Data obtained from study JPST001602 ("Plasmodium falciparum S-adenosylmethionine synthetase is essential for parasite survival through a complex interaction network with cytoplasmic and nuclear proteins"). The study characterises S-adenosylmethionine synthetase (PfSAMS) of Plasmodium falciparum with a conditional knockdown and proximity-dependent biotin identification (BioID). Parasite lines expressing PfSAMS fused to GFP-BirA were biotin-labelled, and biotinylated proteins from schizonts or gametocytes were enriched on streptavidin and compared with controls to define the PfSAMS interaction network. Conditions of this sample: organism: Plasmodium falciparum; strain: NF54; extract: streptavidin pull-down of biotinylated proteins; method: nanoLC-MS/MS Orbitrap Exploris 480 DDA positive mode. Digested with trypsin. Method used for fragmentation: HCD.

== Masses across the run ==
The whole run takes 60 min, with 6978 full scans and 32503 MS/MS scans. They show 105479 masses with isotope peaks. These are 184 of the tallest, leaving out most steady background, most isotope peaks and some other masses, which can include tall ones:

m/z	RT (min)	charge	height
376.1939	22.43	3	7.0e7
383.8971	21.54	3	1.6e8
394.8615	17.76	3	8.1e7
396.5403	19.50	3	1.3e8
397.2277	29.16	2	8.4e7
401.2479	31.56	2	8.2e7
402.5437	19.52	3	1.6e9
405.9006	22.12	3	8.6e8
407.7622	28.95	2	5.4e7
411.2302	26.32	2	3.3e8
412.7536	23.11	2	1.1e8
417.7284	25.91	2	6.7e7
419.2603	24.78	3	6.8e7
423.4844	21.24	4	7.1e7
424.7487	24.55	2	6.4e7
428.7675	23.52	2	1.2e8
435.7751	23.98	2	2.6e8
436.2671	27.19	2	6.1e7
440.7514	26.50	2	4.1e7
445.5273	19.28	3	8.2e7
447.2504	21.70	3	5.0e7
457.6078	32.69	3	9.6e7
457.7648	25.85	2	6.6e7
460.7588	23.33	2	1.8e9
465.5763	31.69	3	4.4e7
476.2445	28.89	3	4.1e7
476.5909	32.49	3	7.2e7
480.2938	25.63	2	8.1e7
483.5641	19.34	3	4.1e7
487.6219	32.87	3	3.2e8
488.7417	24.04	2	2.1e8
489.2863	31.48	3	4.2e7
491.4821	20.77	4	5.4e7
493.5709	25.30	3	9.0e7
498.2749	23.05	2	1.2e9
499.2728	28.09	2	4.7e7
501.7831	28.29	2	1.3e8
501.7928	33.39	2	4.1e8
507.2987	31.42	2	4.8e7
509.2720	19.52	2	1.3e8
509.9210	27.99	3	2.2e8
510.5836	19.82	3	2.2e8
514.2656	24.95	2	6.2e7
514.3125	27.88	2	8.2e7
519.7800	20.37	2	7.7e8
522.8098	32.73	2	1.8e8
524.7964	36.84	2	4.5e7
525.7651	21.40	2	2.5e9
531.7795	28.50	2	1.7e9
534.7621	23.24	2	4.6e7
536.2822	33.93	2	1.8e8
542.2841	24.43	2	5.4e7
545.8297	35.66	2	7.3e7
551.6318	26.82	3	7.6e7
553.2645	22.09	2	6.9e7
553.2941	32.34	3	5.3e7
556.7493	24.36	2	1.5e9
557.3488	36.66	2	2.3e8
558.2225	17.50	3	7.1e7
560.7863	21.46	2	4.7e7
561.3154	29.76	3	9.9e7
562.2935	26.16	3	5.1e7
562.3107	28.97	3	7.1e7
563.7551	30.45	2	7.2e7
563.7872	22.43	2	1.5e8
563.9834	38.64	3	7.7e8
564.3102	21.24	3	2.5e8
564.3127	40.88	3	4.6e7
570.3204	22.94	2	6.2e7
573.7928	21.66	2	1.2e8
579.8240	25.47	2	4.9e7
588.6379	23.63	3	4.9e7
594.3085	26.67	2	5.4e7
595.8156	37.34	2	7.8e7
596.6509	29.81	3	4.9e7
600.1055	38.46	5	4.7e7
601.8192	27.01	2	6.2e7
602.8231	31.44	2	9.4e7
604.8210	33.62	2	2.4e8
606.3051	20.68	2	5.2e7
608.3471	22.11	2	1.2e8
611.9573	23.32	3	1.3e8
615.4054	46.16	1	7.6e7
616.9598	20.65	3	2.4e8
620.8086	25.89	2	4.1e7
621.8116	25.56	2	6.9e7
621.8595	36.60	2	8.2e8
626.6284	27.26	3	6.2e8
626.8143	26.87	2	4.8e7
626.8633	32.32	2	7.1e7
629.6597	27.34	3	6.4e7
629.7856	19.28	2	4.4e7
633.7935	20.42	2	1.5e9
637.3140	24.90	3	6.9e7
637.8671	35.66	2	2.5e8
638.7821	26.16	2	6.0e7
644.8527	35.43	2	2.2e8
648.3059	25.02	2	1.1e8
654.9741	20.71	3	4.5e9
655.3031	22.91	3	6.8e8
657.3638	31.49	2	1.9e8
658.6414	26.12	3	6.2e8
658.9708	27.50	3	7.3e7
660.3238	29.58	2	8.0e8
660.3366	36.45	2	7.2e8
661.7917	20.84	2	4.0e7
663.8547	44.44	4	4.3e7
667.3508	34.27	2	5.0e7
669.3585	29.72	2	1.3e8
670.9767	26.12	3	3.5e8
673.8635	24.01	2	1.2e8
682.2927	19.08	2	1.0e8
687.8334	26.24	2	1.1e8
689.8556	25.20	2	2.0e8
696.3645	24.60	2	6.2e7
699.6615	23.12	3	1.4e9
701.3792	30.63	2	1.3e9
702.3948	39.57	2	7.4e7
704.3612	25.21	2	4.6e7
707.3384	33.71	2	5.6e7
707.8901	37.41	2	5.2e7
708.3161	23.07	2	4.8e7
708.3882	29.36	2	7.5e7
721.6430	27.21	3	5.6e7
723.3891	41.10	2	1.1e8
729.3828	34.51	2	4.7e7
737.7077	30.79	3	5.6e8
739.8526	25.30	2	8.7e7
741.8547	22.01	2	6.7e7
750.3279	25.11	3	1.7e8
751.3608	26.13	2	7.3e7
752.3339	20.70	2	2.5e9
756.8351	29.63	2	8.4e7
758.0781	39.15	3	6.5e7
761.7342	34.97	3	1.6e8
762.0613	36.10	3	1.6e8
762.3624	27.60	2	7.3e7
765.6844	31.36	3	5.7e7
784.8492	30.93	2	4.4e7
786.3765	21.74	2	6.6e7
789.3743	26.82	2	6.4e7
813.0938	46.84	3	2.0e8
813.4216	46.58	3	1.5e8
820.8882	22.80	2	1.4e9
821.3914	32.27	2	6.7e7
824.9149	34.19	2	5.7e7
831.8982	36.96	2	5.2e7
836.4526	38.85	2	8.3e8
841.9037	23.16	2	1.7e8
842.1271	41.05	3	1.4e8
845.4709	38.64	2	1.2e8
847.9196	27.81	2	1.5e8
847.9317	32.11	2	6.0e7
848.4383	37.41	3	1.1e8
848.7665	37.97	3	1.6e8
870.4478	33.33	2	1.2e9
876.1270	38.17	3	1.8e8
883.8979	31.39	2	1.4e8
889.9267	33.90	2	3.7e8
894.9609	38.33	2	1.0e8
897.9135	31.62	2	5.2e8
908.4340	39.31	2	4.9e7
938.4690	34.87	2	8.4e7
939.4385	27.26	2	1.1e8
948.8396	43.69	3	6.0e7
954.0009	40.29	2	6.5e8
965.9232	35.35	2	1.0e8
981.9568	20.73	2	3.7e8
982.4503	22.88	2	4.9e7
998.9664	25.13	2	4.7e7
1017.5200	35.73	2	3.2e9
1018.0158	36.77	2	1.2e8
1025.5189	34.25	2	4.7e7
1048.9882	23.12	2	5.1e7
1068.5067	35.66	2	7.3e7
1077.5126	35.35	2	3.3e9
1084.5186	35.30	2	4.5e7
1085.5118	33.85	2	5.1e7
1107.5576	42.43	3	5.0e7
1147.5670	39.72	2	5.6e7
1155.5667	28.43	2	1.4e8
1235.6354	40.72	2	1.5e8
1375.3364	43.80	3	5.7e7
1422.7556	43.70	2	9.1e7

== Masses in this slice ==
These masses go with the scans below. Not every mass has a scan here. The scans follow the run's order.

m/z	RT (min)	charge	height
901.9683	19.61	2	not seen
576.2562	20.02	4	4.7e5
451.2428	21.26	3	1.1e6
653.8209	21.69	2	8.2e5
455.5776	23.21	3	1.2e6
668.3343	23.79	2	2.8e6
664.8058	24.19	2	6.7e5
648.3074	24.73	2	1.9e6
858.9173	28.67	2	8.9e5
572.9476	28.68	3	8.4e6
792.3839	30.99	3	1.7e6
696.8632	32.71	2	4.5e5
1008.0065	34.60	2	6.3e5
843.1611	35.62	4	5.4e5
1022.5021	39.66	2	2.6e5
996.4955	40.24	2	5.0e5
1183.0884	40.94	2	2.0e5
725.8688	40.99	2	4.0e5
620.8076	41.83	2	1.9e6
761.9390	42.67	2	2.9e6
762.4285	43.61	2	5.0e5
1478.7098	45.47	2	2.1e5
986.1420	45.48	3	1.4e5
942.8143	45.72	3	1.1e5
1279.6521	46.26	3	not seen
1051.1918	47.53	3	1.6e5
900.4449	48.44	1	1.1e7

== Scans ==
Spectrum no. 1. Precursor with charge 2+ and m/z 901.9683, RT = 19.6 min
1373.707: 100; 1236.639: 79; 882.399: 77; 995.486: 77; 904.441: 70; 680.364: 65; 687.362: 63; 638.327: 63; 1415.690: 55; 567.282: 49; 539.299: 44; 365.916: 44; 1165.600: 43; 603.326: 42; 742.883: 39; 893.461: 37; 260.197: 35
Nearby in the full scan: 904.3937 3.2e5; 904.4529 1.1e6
Proposed peptide: ISTQHAEDIKYEQLK
Confidence in the match: almost certain, 99%
Could also be: n/a
Ions assigned:
y11: 1373.71
y10: 1236.64
b8: 882.40
b9: 995.49
y5: 680.36
y11++: 687.36
b6: 638.33
b12: 1415.69
b5: 567.28
a5: 539.30
y9: 1165.60
y12-NH3++: 742.88
precursor-NH3++: 893.46
y2: 260.20

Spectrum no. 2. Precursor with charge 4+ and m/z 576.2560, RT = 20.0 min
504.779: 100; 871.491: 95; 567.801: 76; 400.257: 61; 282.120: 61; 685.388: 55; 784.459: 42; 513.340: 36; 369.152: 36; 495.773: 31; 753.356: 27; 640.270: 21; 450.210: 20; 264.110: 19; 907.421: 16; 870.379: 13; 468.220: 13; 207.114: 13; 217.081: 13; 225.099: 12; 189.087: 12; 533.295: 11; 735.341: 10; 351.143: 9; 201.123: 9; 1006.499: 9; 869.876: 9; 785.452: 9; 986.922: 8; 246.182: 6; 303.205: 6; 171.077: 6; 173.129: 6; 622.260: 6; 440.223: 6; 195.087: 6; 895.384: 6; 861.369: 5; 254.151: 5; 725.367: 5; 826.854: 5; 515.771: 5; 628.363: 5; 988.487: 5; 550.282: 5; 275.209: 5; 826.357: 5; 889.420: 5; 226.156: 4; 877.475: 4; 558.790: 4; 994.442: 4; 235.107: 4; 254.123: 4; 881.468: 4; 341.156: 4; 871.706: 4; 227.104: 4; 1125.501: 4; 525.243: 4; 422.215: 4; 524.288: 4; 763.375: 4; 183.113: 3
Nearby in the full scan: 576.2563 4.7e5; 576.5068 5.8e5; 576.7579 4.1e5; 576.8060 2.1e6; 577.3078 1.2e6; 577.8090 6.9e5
Proposed peptide: ISESFSSSTNHMVDETC[Carbamidomethyl]DKK
Confidence in the match: highly likely, 90%
Could also be: n/a
Ions assigned:
y15++ M+1: 870.38
b2: 201.12
y15++: 869.88
y17++: 986.92
a2: 173.13
y7: 895.38
y15-NH3++: 861.37
b15++ M+1: 826.85
y2: 275.21
b15++: 826.36
y8: 994.44
y9: 1125.50
b2-H2O: 183.11
Apparently also in the isolation window: SGHSVGDLPGVK, charge 2, m/z 576.81; its peaks: y2 246.18, b3 282.12, y3 303.21, b4 369.15, y4 400.26, b5 468.22, y5 513.34, b6 525.24, y6 628.36, b7 640.27, y7 685.39, b8 753.36, y8 784.46, y9 871.49, b11 1006.50

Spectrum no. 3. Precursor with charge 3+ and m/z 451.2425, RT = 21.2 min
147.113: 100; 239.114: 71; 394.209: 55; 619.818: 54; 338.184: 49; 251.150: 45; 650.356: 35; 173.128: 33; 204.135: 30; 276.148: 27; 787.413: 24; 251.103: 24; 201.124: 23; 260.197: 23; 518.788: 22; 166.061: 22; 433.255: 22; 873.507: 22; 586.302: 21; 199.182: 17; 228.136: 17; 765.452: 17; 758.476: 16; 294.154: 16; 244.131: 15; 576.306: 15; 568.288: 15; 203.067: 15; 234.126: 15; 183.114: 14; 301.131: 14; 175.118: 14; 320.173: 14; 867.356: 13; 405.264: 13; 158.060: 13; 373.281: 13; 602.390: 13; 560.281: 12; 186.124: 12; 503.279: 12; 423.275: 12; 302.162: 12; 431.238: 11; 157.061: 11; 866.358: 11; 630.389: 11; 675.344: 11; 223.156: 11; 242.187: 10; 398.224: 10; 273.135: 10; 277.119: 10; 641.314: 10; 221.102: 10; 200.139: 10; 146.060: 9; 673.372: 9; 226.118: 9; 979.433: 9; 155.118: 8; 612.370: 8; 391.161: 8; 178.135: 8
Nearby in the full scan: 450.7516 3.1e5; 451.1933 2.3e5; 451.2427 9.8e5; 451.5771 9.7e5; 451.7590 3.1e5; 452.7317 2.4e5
Proposed peptide: LSDYDKQELLK
Confidence in the match: almost certain, 99%
Could also be: n/a
Ions assigned:
y1: 147.11
y10++: 619.82
a2: 173.13
b2: 201.12
y2: 260.20
y8++: 518.79
y7: 873.51
y6: 758.48
y9++: 576.31
b2-H2O: 183.11
y3: 373.28
y5: 630.39
y2-H2O: 242.19
b8: 979.43
y5-H2O: 612.37

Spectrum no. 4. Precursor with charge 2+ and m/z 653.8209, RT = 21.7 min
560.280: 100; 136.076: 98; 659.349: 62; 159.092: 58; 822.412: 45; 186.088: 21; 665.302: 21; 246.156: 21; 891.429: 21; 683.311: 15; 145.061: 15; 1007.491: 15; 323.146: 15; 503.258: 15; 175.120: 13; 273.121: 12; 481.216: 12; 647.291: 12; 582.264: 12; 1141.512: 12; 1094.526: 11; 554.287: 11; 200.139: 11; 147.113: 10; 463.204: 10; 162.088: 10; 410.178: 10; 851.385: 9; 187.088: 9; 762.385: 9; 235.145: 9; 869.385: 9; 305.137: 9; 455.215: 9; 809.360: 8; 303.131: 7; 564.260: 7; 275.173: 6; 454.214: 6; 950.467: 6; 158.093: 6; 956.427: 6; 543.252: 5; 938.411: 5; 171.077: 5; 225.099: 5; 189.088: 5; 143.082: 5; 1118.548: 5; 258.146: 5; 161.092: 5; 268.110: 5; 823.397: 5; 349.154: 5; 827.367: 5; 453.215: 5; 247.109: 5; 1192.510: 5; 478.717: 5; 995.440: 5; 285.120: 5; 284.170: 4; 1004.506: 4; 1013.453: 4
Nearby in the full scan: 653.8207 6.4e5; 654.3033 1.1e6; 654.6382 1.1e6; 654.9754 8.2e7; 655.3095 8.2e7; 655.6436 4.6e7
Proposed peptide: STNIEENMIQK
Confidence in the match: highly likely, 90%
Could also be: n/a
Ions assigned:
y7: 891.43
y1: 147.11
y6: 762.39
b3: 303.13
y2: 275.17
b2-H2O: 171.08
b2: 189.09
y9: 1118.55
y2-NH3: 258.15
a2: 161.09
b3-H2O: 285.12
y8: 1004.51

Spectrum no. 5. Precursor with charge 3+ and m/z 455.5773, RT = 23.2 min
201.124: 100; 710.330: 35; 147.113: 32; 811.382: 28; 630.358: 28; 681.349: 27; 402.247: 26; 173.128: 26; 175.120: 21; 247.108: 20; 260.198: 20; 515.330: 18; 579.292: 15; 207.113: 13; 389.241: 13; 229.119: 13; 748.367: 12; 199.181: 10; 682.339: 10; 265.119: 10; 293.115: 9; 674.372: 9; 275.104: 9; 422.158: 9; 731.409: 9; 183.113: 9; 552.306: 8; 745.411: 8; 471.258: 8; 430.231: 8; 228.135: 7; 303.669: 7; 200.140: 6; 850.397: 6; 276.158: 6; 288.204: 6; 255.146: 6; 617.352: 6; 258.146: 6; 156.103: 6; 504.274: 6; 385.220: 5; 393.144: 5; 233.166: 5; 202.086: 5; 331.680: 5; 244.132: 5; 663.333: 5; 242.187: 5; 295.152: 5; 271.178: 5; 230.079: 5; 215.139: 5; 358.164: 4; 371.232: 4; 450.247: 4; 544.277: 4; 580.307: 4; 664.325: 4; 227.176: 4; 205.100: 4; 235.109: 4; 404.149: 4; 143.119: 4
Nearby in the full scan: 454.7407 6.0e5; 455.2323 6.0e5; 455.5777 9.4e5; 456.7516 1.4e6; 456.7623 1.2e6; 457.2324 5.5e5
Proposed peptide: LKNDYTDINLR
Confidence in the match: almost certain, 99%
Could also be: n/a
Ions assigned:
y5: 630.36
y3: 402.25
y1: 175.12
y4: 515.33
y6: 731.41
b4: 471.26
b7: 850.40
y2: 288.20
y3-NH3: 385.22
b2: 242.19
y2-NH3: 271.18

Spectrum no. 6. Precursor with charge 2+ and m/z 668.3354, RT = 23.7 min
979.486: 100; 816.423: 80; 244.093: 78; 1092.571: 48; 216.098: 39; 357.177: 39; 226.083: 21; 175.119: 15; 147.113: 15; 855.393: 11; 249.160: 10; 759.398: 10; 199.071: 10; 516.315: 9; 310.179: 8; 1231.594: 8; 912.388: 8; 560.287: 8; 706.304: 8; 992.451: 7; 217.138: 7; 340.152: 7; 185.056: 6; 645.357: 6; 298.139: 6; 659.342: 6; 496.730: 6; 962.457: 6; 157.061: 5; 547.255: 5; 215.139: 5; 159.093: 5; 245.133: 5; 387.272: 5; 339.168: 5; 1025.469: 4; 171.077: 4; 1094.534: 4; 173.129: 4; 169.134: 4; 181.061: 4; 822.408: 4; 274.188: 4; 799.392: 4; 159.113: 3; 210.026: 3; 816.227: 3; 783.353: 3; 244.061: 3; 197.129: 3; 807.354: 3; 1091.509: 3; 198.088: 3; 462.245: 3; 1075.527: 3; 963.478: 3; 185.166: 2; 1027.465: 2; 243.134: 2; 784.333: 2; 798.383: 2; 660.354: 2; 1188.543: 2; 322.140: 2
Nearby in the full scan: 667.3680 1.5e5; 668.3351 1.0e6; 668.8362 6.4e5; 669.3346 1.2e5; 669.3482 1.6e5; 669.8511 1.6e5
Proposed peptide: NELYGNEEIVR
Confidence in the match: almost certain, 99%
Could also be: n/a
Ions assigned:
y8: 979.49
y7: 816.42
b2: 244.09
y9: 1092.57
a2: 216.10
b3: 357.18
b2-H2O: 226.08
y1: 175.12
y6: 759.40
y4: 516.32
b3-NH3: 340.15
y5: 645.36
y8-NH3: 962.46
int EL-CO: 215.14
y3: 387.27
b3-H2O: 339.17
y2: 274.19
y7-NH3: 799.39
int EL: 243.13

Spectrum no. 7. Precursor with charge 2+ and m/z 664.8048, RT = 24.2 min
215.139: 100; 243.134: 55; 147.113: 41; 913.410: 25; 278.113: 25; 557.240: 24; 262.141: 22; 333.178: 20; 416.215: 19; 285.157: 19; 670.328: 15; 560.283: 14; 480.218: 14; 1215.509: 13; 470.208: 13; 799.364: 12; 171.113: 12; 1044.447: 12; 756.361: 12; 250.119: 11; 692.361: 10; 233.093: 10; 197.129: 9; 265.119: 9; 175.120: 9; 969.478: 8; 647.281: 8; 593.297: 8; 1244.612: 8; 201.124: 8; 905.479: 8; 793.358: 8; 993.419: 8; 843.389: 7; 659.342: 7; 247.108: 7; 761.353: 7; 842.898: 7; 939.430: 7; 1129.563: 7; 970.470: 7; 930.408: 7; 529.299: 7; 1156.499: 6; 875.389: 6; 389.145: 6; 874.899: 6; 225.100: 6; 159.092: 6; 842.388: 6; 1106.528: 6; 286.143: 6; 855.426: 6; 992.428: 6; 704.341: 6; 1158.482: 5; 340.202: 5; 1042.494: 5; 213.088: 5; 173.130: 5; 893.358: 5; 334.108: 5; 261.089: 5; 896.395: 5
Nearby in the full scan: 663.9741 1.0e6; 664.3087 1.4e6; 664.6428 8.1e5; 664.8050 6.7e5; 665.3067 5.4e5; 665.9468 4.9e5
Proposed peptide: LGNMNELSC[Carbamidomethyl]YK
Confidence in the match: almost certain, 99%
Could also be: n/a
Ions assigned:
y1: 147.11
y7: 913.41
y4: 557.24
b3: 285.16
y5: 670.33
y10: 1215.51
y3: 470.21
y6: 799.36
b2: 171.11
y8: 1044.45
y9: 1158.48
y7-NH3: 896.40
Apparently also in the isolation window: LEYNYNSHNVYIM[Oxidation]ADK, charge 3, m/z 663.97; its peaks: b2 243.13, y2 262.14, y3 333.18, y5 593.30, y6 756.36, y7 855.43, y8 969.48, y9 1106.53

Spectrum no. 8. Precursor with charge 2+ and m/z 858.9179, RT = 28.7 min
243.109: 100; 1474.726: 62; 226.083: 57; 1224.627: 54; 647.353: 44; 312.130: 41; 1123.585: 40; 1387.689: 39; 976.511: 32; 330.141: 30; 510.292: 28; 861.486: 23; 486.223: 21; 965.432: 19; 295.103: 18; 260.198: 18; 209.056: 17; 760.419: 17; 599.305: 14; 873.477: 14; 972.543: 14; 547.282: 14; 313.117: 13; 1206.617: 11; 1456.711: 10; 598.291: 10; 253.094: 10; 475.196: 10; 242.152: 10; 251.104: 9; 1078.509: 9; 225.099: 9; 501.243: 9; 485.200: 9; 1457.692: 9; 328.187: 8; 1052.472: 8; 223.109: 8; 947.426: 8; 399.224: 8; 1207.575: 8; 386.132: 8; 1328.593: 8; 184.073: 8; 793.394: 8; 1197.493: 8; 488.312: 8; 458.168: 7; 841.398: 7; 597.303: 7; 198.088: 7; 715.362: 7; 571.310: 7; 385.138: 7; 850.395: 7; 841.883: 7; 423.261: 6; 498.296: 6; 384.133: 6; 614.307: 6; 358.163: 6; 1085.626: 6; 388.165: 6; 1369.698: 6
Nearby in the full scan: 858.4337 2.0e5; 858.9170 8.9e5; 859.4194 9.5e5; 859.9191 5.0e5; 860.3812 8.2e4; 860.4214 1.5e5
Proposed peptide: NQSYTFDTIHSYIK
Confidence in the match: almost certain, 99%
Could also be: n/a
Ions assigned:
b2: 243.11
y12: 1474.73
b2-NH3: 226.08
y10: 1224.63
y5: 647.35
b3-H2O: 312.13
y9: 1123.59
y11: 1387.69
y8: 976.51
b3: 330.14
y4: 510.29
y7: 861.49
y2: 260.20
b3-NH3: 313.12
y10-H2O: 1206.62
y12-H2O: 1456.71
b4-H2O: 475.20
int SY: 251.10
b2-H2O: 225.10
int IHSY: 501.24
y12-NH3: 1457.69
b9-H2O: 1052.47
int SY-CO: 223.11
y3: 423.26
int HSY: 388.17

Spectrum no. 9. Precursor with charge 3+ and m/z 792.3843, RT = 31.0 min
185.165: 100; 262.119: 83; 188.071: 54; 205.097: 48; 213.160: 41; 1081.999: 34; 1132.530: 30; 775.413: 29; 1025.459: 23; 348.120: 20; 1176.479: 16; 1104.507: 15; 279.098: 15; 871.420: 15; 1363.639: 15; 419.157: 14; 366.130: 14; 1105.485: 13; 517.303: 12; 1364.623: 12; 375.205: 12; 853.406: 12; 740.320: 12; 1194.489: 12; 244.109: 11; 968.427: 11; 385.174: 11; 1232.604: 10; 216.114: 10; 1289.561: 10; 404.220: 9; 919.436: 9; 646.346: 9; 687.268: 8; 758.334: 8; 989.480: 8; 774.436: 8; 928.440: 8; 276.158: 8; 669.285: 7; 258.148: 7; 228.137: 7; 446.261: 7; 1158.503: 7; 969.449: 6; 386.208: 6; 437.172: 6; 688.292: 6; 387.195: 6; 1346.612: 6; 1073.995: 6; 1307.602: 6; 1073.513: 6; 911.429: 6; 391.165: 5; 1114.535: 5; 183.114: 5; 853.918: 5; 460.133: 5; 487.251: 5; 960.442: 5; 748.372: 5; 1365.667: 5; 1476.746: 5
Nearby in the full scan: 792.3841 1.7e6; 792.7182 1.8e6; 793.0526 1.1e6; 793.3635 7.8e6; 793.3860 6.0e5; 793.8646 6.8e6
Proposed peptide: LVLNDDNDIMKDDVEELQEK
Confidence in the match: almost certain, 99%
Could also be: n/a
Ions assigned:
a2: 185.17
b2: 213.16
y18++: 1082.00
y17++: 1025.46
y9: 1104.51
y11: 1363.64
y4: 517.30
y14++: 853.41
y16++: 968.43
y10: 1232.60
y3: 404.22
y5: 646.35
y8: 989.48
y2: 276.16
y2-H2O: 258.15
y3-H2O: 386.21
y3-NH3: 387.20
y11-NH3: 1346.61
int DDND: 460.13
y12: 1476.75

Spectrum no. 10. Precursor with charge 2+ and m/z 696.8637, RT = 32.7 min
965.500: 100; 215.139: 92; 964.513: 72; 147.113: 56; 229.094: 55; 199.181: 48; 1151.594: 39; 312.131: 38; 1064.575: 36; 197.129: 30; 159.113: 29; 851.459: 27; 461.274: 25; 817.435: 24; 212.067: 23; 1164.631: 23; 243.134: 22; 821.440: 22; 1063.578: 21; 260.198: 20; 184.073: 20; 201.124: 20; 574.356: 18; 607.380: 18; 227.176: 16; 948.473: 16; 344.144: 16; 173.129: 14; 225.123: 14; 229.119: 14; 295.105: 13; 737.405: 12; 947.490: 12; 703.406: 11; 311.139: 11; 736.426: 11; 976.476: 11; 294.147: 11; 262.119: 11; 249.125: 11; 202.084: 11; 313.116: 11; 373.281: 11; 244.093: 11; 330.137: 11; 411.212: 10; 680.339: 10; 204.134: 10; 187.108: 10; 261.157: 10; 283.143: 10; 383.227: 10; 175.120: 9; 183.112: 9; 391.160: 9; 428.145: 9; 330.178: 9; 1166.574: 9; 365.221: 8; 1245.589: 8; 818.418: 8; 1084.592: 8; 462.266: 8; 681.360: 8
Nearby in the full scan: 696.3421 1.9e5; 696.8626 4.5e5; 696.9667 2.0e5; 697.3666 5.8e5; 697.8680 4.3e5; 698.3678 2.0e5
Proposed peptide: NNTVFNELSNLK
Confidence in the match: almost certain, 99%
Could also be: n/a
Ions assigned:
y8: 964.51
y1: 147.11
b2: 229.09
b3-H2O: 312.13
y4: 461.27
y7: 817.44
b2-NH3: 212.07
y10: 1164.63
y9: 1063.58
y2: 260.20
y5: 574.36
y8-NH3: 947.49
y6: 703.41
b3-NH3: 313.12
int FNE: 391.16

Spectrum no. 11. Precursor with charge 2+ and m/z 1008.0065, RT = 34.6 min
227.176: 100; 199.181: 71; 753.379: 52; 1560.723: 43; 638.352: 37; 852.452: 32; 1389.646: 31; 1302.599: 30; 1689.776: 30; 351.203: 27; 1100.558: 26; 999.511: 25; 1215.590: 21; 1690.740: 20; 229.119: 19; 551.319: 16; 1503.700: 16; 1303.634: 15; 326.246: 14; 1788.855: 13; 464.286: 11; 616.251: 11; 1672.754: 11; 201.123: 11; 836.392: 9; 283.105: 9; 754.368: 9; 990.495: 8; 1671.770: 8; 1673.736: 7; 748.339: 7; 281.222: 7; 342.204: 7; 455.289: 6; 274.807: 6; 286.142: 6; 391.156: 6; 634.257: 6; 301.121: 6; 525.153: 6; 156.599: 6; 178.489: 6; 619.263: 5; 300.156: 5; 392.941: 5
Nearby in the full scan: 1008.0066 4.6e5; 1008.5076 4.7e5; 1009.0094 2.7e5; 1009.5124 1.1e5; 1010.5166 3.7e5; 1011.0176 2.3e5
Proposed peptide: LLVEGNSSDTFVDSSIGFK
Confidence in the match: almost certain, 99%
Could also be: n/a
Ions assigned:
b2: 227.18
a2: 199.18
y7: 753.38
y15: 1560.72
y6: 638.35
y8: 852.45
y13: 1389.65
y12: 1302.60
y16: 1689.78
y3: 351.20
y10: 1100.56
y9: 999.51
y11: 1215.59
int VE: 229.12
y5: 551.32
y14: 1503.70
b3: 326.25
y17: 1788.86
y4: 464.29
y16-NH3: 1672.75
int SI: 201.12
y16-H2O++: 836.39
y16-H2O: 1671.77
int LVE: 342.20
b4: 455.29
int VEG: 286.14

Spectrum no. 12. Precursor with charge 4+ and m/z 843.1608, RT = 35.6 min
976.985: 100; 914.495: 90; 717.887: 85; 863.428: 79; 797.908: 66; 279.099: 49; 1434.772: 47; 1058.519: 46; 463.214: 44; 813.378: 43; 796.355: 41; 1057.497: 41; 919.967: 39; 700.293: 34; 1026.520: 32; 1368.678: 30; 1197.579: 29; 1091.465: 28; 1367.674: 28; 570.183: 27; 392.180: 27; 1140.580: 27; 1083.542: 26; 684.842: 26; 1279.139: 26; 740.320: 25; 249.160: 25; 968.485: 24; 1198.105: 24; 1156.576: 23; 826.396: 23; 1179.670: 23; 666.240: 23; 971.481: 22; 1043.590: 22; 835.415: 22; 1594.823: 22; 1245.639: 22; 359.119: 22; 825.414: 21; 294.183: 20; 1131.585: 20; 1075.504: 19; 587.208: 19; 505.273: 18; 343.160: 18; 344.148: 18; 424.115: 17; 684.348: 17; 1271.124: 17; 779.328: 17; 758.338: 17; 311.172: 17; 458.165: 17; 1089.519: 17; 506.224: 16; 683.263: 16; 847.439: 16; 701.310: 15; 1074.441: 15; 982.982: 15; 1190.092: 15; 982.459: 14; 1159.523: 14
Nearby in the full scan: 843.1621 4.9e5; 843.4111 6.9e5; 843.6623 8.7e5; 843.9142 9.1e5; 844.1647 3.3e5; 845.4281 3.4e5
Proposed peptide: NNNDELIYDLNVNLMC[Carbamidomethyl]PSAHKPQIISNDK
Confidence in the match: almost certain, 99%
Could also be: n/a
Ions assigned:
y17++: 976.99
y8: 914.50
y13++: 717.89
y15++: 863.43
y14++: 797.91
int YD: 279.10
y13: 1434.77
y4: 463.21
b7: 813.38
b7-NH3: 796.36
y16++: 919.97
b6: 700.29
y18++: 1026.52
y21++: 1197.58
b9: 1091.47
b5-NH3: 570.18
int IYD: 392.18
y19++: 1083.54
y22++: 1279.14
y17-NH3++: 968.49
y10: 1179.67
y25+++: 971.48
y14: 1594.82
int NDE: 359.12
y20-NH3++: 1131.59
b5: 587.21
int DLN: 343.16
b4: 458.17
int YDLN: 506.22
b6-NH3: 683.26
b9-NH3: 1074.44

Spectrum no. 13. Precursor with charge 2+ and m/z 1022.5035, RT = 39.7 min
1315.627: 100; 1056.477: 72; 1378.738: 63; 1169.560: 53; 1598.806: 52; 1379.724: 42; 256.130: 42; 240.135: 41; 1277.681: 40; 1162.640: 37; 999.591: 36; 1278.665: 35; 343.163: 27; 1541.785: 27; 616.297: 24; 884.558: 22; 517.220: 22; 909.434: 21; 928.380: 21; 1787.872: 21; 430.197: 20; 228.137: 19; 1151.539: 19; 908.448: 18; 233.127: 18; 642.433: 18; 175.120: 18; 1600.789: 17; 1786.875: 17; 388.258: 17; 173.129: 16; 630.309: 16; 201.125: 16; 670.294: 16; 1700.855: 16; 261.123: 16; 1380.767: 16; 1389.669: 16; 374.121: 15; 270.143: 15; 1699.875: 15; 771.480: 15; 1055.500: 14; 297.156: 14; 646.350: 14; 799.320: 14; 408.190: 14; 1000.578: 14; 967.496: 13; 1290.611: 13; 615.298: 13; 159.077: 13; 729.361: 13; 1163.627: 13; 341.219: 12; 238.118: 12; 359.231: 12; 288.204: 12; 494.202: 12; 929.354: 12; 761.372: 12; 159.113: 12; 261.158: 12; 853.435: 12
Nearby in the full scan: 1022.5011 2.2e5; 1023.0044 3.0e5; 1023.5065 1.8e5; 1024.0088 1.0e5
Proposed peptide: VSSLNDLPYFFDEEKIQ
Confidence in the match: highly likely, 90%
Could also be: n/a
Ions assigned:
y10: 1315.63
b3-H2O: 256.13
b6: 616.30
y7: 908.45
y3: 388.26
y5: 646.35
y6: 761.37
a2: 159.11

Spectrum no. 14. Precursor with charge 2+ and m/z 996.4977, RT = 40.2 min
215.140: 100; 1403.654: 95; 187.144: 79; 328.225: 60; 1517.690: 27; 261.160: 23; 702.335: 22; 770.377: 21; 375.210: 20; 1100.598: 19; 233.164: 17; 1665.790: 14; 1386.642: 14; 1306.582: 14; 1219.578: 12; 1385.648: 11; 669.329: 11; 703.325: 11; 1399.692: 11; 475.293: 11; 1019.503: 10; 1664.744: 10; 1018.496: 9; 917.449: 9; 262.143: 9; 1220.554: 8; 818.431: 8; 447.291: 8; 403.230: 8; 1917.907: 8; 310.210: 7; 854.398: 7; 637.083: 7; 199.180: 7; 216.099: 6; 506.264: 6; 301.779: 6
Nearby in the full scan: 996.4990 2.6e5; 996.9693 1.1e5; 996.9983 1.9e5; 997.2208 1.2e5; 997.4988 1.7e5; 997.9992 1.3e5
Proposed peptide: TILFNPSSNTFTYMLDK
Confidence in the match: almost certain, 99%
Could also be: n/a
Ions assigned:
b2: 215.14
y12: 1403.65
a2: 187.14
b3: 328.23
y13: 1517.69
int LF: 261.16
y12++: 702.34
y6: 770.38
int LF-CO: 233.16
y12-NH3: 1386.64
y10: 1219.58
y12-H2O: 1385.65
y5: 669.33
b4: 475.29
y8 M+1: 1019.50
y14: 1664.74
y8: 1018.50
y7: 917.45
y2: 262.14
b3-H2O: 310.21
int NT: 216.10
y4: 506.26

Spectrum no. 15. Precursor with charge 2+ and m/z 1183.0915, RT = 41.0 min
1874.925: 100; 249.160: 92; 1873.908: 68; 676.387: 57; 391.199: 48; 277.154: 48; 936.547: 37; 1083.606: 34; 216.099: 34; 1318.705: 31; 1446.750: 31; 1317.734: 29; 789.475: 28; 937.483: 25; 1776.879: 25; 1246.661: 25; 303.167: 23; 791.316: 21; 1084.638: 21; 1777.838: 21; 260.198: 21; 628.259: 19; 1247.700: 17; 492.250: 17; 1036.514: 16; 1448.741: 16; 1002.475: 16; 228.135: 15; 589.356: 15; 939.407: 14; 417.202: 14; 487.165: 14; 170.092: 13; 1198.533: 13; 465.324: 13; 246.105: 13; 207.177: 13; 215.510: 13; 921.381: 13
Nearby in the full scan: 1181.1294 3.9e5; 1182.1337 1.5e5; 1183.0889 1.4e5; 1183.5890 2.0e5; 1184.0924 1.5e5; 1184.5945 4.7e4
Proposed peptide: YINTPSNEEAYFFISTEVIK
Confidence in the match: almost certain, 99%
Could also be: n/a
Ions assigned:
y16 M+1: 1874.93
a2: 249.16
y16: 1873.91
y6: 676.39
b3: 391.20
b2: 277.15
y8: 936.55
y9: 1083.61
int NT: 216.10
y12: 1446.75
y11: 1317.73
y7: 789.48
y16++: 937.48
y15: 1776.88
y10: 1246.66
y2: 260.20
int PSNEEA: 628.26
b4: 492.25
y18-NH3++: 1036.51
int IN: 228.14
y5: 589.36
int STEV: 417.20

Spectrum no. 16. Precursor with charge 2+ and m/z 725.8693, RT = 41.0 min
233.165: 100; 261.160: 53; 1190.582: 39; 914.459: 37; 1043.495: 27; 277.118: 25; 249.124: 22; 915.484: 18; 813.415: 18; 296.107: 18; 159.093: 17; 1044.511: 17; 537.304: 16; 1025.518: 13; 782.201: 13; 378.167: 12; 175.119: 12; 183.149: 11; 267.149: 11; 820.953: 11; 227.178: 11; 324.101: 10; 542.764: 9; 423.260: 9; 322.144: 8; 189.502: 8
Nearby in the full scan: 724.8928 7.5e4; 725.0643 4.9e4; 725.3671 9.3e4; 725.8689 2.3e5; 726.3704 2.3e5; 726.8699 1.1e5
Proposed peptide: LFFETFENYIK
Confidence in the match: almost certain, 99%
Could also be: n/a
Ions assigned:
a2: 233.17
b2: 261.16
y9: 1190.58
y7: 914.46
int FE: 277.12
int TF: 249.12
y6: 813.42
y4: 537.30
int FET: 378.17
y3: 423.26

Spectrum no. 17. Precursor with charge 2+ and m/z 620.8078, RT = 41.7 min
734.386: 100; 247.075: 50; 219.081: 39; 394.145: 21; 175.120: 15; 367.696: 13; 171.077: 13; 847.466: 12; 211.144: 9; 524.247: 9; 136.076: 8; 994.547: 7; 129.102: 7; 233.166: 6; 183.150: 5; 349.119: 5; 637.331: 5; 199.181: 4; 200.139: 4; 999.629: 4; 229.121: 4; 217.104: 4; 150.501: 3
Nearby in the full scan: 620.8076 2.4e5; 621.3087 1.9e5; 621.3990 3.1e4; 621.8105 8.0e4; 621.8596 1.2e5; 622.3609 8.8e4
Proposed peptide: DMFIPLFSDR
Confidence in the match: almost certain, 99%
Could also be: n/a
Ions assigned:
y6: 734.39
b2: 247.08
a2: 219.08
b3: 394.15
y1: 175.12
y6++: 367.70
y7: 847.47
int IP: 211.14
y4: 524.25
y8: 994.55
int IP-CO: 183.15
y5: 637.33

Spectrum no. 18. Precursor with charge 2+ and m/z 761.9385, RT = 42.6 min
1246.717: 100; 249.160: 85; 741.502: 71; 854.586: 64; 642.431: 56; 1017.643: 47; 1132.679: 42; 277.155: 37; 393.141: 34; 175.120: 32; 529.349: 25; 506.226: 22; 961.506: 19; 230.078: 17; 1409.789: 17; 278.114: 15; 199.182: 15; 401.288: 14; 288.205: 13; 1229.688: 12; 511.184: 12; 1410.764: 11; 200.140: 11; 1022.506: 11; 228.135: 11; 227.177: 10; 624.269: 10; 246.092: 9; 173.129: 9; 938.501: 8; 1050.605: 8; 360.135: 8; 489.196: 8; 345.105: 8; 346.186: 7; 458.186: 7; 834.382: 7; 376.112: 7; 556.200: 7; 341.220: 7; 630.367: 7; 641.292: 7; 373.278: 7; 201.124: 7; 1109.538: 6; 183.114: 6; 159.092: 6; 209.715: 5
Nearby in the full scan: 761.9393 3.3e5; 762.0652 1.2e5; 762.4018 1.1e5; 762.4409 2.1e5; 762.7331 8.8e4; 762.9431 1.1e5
Proposed peptide: IYNDYLVLQLIR
Confidence in the match: almost certain, 99%
Could also be: n/a
Ions assigned:
y10: 1246.72
a2: 249.16
y6: 741.50
y7: 854.59
y5: 642.43
y8: 1017.64
y9: 1132.68
b2: 277.16
int YND: 393.14
y1: 175.12
y4: 529.35
b4: 506.23
int ND: 230.08
y11: 1409.79
int YN: 278.11
int LI-CO: 199.18
y3: 401.29
y2: 288.21
y10-NH3: 1229.69
int LI: 227.18
b4-NH3: 489.20
int VLQ: 341.22

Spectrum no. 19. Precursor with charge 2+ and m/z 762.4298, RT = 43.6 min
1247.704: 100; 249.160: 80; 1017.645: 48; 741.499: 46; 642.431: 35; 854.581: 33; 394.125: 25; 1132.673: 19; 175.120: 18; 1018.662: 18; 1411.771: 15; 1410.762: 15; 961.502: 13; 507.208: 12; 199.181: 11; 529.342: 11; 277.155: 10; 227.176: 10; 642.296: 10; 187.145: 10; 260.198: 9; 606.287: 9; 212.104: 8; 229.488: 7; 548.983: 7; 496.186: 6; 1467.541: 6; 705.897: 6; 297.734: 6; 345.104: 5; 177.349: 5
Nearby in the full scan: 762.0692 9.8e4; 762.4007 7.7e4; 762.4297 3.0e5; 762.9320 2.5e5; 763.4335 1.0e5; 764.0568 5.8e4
Relative to scan 18, this peptide measures about 0.98 Da heavier. The peaks in common include scan 18's b2, y1, y4, y5, y6, y7, y8 and y9. Moved by the same mass: that scan's b4 to 507.21, y10 to 1247.70, y11 to 1410.76.
Proposed peptide: IYN[Deamidated]DYLVLQLIR
Confidence in the match: almost certain, 99%
Could also be: n/a
Ions assigned:
y10: 1247.70
a2: 249.16
y8: 1017.65
y6: 741.50
y5: 642.43
y7: 854.58
int YN[Deamidated]D: 394.13
y9: 1132.67
y1: 175.12
y11 M+1: 1411.77
y11: 1410.76
b4: 507.21
int LI-CO: 199.18
y4: 529.34
b2: 277.16
int LI: 227.18

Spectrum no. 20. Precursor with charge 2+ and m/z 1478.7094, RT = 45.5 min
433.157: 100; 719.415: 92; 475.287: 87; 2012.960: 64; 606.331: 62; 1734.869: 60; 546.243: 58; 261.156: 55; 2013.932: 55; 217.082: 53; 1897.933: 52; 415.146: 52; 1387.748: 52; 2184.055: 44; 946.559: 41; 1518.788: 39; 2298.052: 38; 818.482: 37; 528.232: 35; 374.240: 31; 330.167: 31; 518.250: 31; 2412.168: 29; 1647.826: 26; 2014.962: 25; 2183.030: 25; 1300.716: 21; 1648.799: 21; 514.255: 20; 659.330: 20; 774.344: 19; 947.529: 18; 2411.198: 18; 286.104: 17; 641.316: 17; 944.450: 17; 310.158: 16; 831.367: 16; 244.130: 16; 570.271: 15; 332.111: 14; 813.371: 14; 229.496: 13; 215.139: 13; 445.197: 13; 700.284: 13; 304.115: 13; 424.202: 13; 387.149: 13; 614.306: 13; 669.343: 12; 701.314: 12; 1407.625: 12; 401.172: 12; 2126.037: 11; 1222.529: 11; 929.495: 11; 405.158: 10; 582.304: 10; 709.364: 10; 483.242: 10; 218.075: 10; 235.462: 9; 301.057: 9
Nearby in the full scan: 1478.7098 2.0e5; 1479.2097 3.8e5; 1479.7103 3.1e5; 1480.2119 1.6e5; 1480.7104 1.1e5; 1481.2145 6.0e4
Proposed peptide: TDSEILDGLDYSEMSK[Biotin]QVLMTLNK
Confidence in the match: highly likely, 90%
Could also be: n/a
Ions assigned:
b4: 433.16
y6: 719.42
y4: 475.29
y15: 2012.96
y5: 606.33
y13: 1734.87
b5: 546.24
y2: 261.16
b2: 217.08
y14: 1897.93
b4-H2O: 415.15
y10: 1387.75
y11: 1518.79
y18: 2298.05
y7: 818.48
b5-H2O: 528.23
y3: 374.24
int SEI: 330.17
a5: 518.25
y12: 1647.83
y17: 2183.03
y9: 1300.72
b6: 659.33
b7: 774.34
y19: 2411.20
b3-H2O: 286.10
b6-H2O: 641.32
b9: 944.45
b8: 831.37
y2-NH3: 244.13
int SK[Biotin]Q: 570.27
int DSE: 332.11
b8-H2O: 813.37
int TL: 215.14
int DSEI: 445.20
b3: 304.12
int SK[Biotin]QV: 669.34
int MSK[Biotin]Q: 701.31
y16: 2126.04
b11: 1222.53
int K[Biotin]QV: 582.30
int K[Biotin]Q: 483.24

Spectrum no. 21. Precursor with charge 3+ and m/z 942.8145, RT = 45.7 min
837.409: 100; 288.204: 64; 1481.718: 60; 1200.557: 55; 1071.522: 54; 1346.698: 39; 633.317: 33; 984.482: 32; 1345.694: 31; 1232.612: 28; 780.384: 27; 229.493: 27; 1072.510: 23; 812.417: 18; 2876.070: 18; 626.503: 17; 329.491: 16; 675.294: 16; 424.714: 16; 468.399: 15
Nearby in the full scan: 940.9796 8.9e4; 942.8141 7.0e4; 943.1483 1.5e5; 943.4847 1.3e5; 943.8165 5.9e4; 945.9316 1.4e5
Proposed peptide: VGTPLYMVHAYIPAIESFGFETDLR
Confidence in the match: highly likely, 90%
Could also be: n/a
Ions assigned:
y7: 837.41
y2: 288.20
y13: 1481.72
y10: 1200.56
y9: 1071.52
b12 M+1: 1346.70
y5: 633.32
y8: 984.48
b12: 1345.69
b11: 1232.61
y6: 780.38

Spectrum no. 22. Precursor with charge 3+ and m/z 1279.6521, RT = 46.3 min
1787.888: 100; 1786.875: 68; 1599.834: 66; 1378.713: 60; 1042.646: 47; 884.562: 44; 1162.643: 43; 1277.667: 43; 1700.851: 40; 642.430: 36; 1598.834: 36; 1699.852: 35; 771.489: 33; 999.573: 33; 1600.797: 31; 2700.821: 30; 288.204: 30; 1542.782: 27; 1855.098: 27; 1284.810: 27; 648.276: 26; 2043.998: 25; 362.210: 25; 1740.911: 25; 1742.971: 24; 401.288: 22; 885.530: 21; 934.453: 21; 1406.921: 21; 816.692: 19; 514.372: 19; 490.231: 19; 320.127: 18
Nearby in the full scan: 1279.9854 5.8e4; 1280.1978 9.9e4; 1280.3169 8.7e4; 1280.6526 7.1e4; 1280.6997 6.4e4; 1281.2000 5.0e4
Proposed peptide: SYSIGIANPISLNVNSYGTVSTGYTDYDLEQIILR
Confidence in the match: highly likely, 90%
Could also be: n/a
Ions assigned:
y15 M+1: 1787.89
y15: 1786.88
y13 M+1: 1599.83
y11: 1378.71
y7: 884.56
y9: 1162.64
y10: 1277.67
y14 M+1: 1700.85
y5: 642.43
y13: 1598.83
y14: 1699.85
y8: 999.57
y2: 288.20
y18: 2044.00
y3: 401.29
y4: 514.37
b5-H2O: 490.23
b3-H2O: 320.13

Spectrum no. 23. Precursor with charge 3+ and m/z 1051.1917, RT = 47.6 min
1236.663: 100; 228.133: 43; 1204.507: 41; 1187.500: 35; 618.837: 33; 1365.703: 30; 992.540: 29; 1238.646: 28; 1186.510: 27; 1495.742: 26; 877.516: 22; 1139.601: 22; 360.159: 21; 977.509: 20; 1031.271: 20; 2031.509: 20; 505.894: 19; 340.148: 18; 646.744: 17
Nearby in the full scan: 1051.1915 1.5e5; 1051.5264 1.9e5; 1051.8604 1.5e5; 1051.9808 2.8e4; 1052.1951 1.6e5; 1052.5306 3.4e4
Proposed peptide: EDIFNENENVILNIEEPFDINNYIIK
Confidence in the match: about even, 60%
Could also be: n/a
Ions assigned:
y10: 1236.66
int LN: 228.13
b10: 1204.51
b10-NH3: 1187.50
y10++: 618.84
y11: 1365.70
y8: 992.54
b10-H2O: 1186.51
y7: 877.52
y9: 1139.60
b3-H2O: 340.15

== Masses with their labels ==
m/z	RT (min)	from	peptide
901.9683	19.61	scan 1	ISTQHAEDIKYEQLK
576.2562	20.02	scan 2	ISESFSSSTNHMVDETC[Carbamidomethyl]DKK
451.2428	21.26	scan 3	LSDYDKQELLK
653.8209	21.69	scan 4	STNIEENMIQK
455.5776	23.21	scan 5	LKNDYTDINLR
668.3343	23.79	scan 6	NELYGNEEIVR
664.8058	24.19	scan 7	LGNMNELSC[Carbamidomethyl]YK
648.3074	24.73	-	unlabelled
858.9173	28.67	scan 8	NQSYTFDTIHSYIK
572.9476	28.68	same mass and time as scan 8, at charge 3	NQSYTFDTIHSYIK
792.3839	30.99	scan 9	LVLNDDNDIMKDDVEELQEK
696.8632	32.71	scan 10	NNTVFNELSNLK
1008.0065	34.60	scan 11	LLVEGNSSDTFVDSSIGFK
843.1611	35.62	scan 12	NNNDELIYDLNVNLMC[Carbamidomethyl]PSAHKPQIISNDK
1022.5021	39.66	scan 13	VSSLNDLPYFFDEEKIQ
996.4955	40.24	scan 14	TILFNPSSNTFTYMLDK
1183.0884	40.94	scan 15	YINTPSNEEAYFFISTEVIK
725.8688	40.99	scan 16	LFFETFENYIK
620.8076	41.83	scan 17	DMFIPLFSDR
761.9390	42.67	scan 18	IYNDYLVLQLIR
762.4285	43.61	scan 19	IYN[Deamidated]DYLVLQLIR
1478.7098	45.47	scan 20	TDSEILDGLDYSEMSK[Biotin]QVLMTLNK
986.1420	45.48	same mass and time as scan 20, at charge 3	TDSEILDGLDYSEMSK[Biotin]QVLMTLNK
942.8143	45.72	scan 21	VGTPLYMVHAYIPAIESFGFETDLR
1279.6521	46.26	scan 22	SYSIGIANPISLNVNSYGTVSTGYTDYDLEQIILR
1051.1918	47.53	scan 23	EDIFNENENVILNIEEPFDINNYIIK (uncertain)
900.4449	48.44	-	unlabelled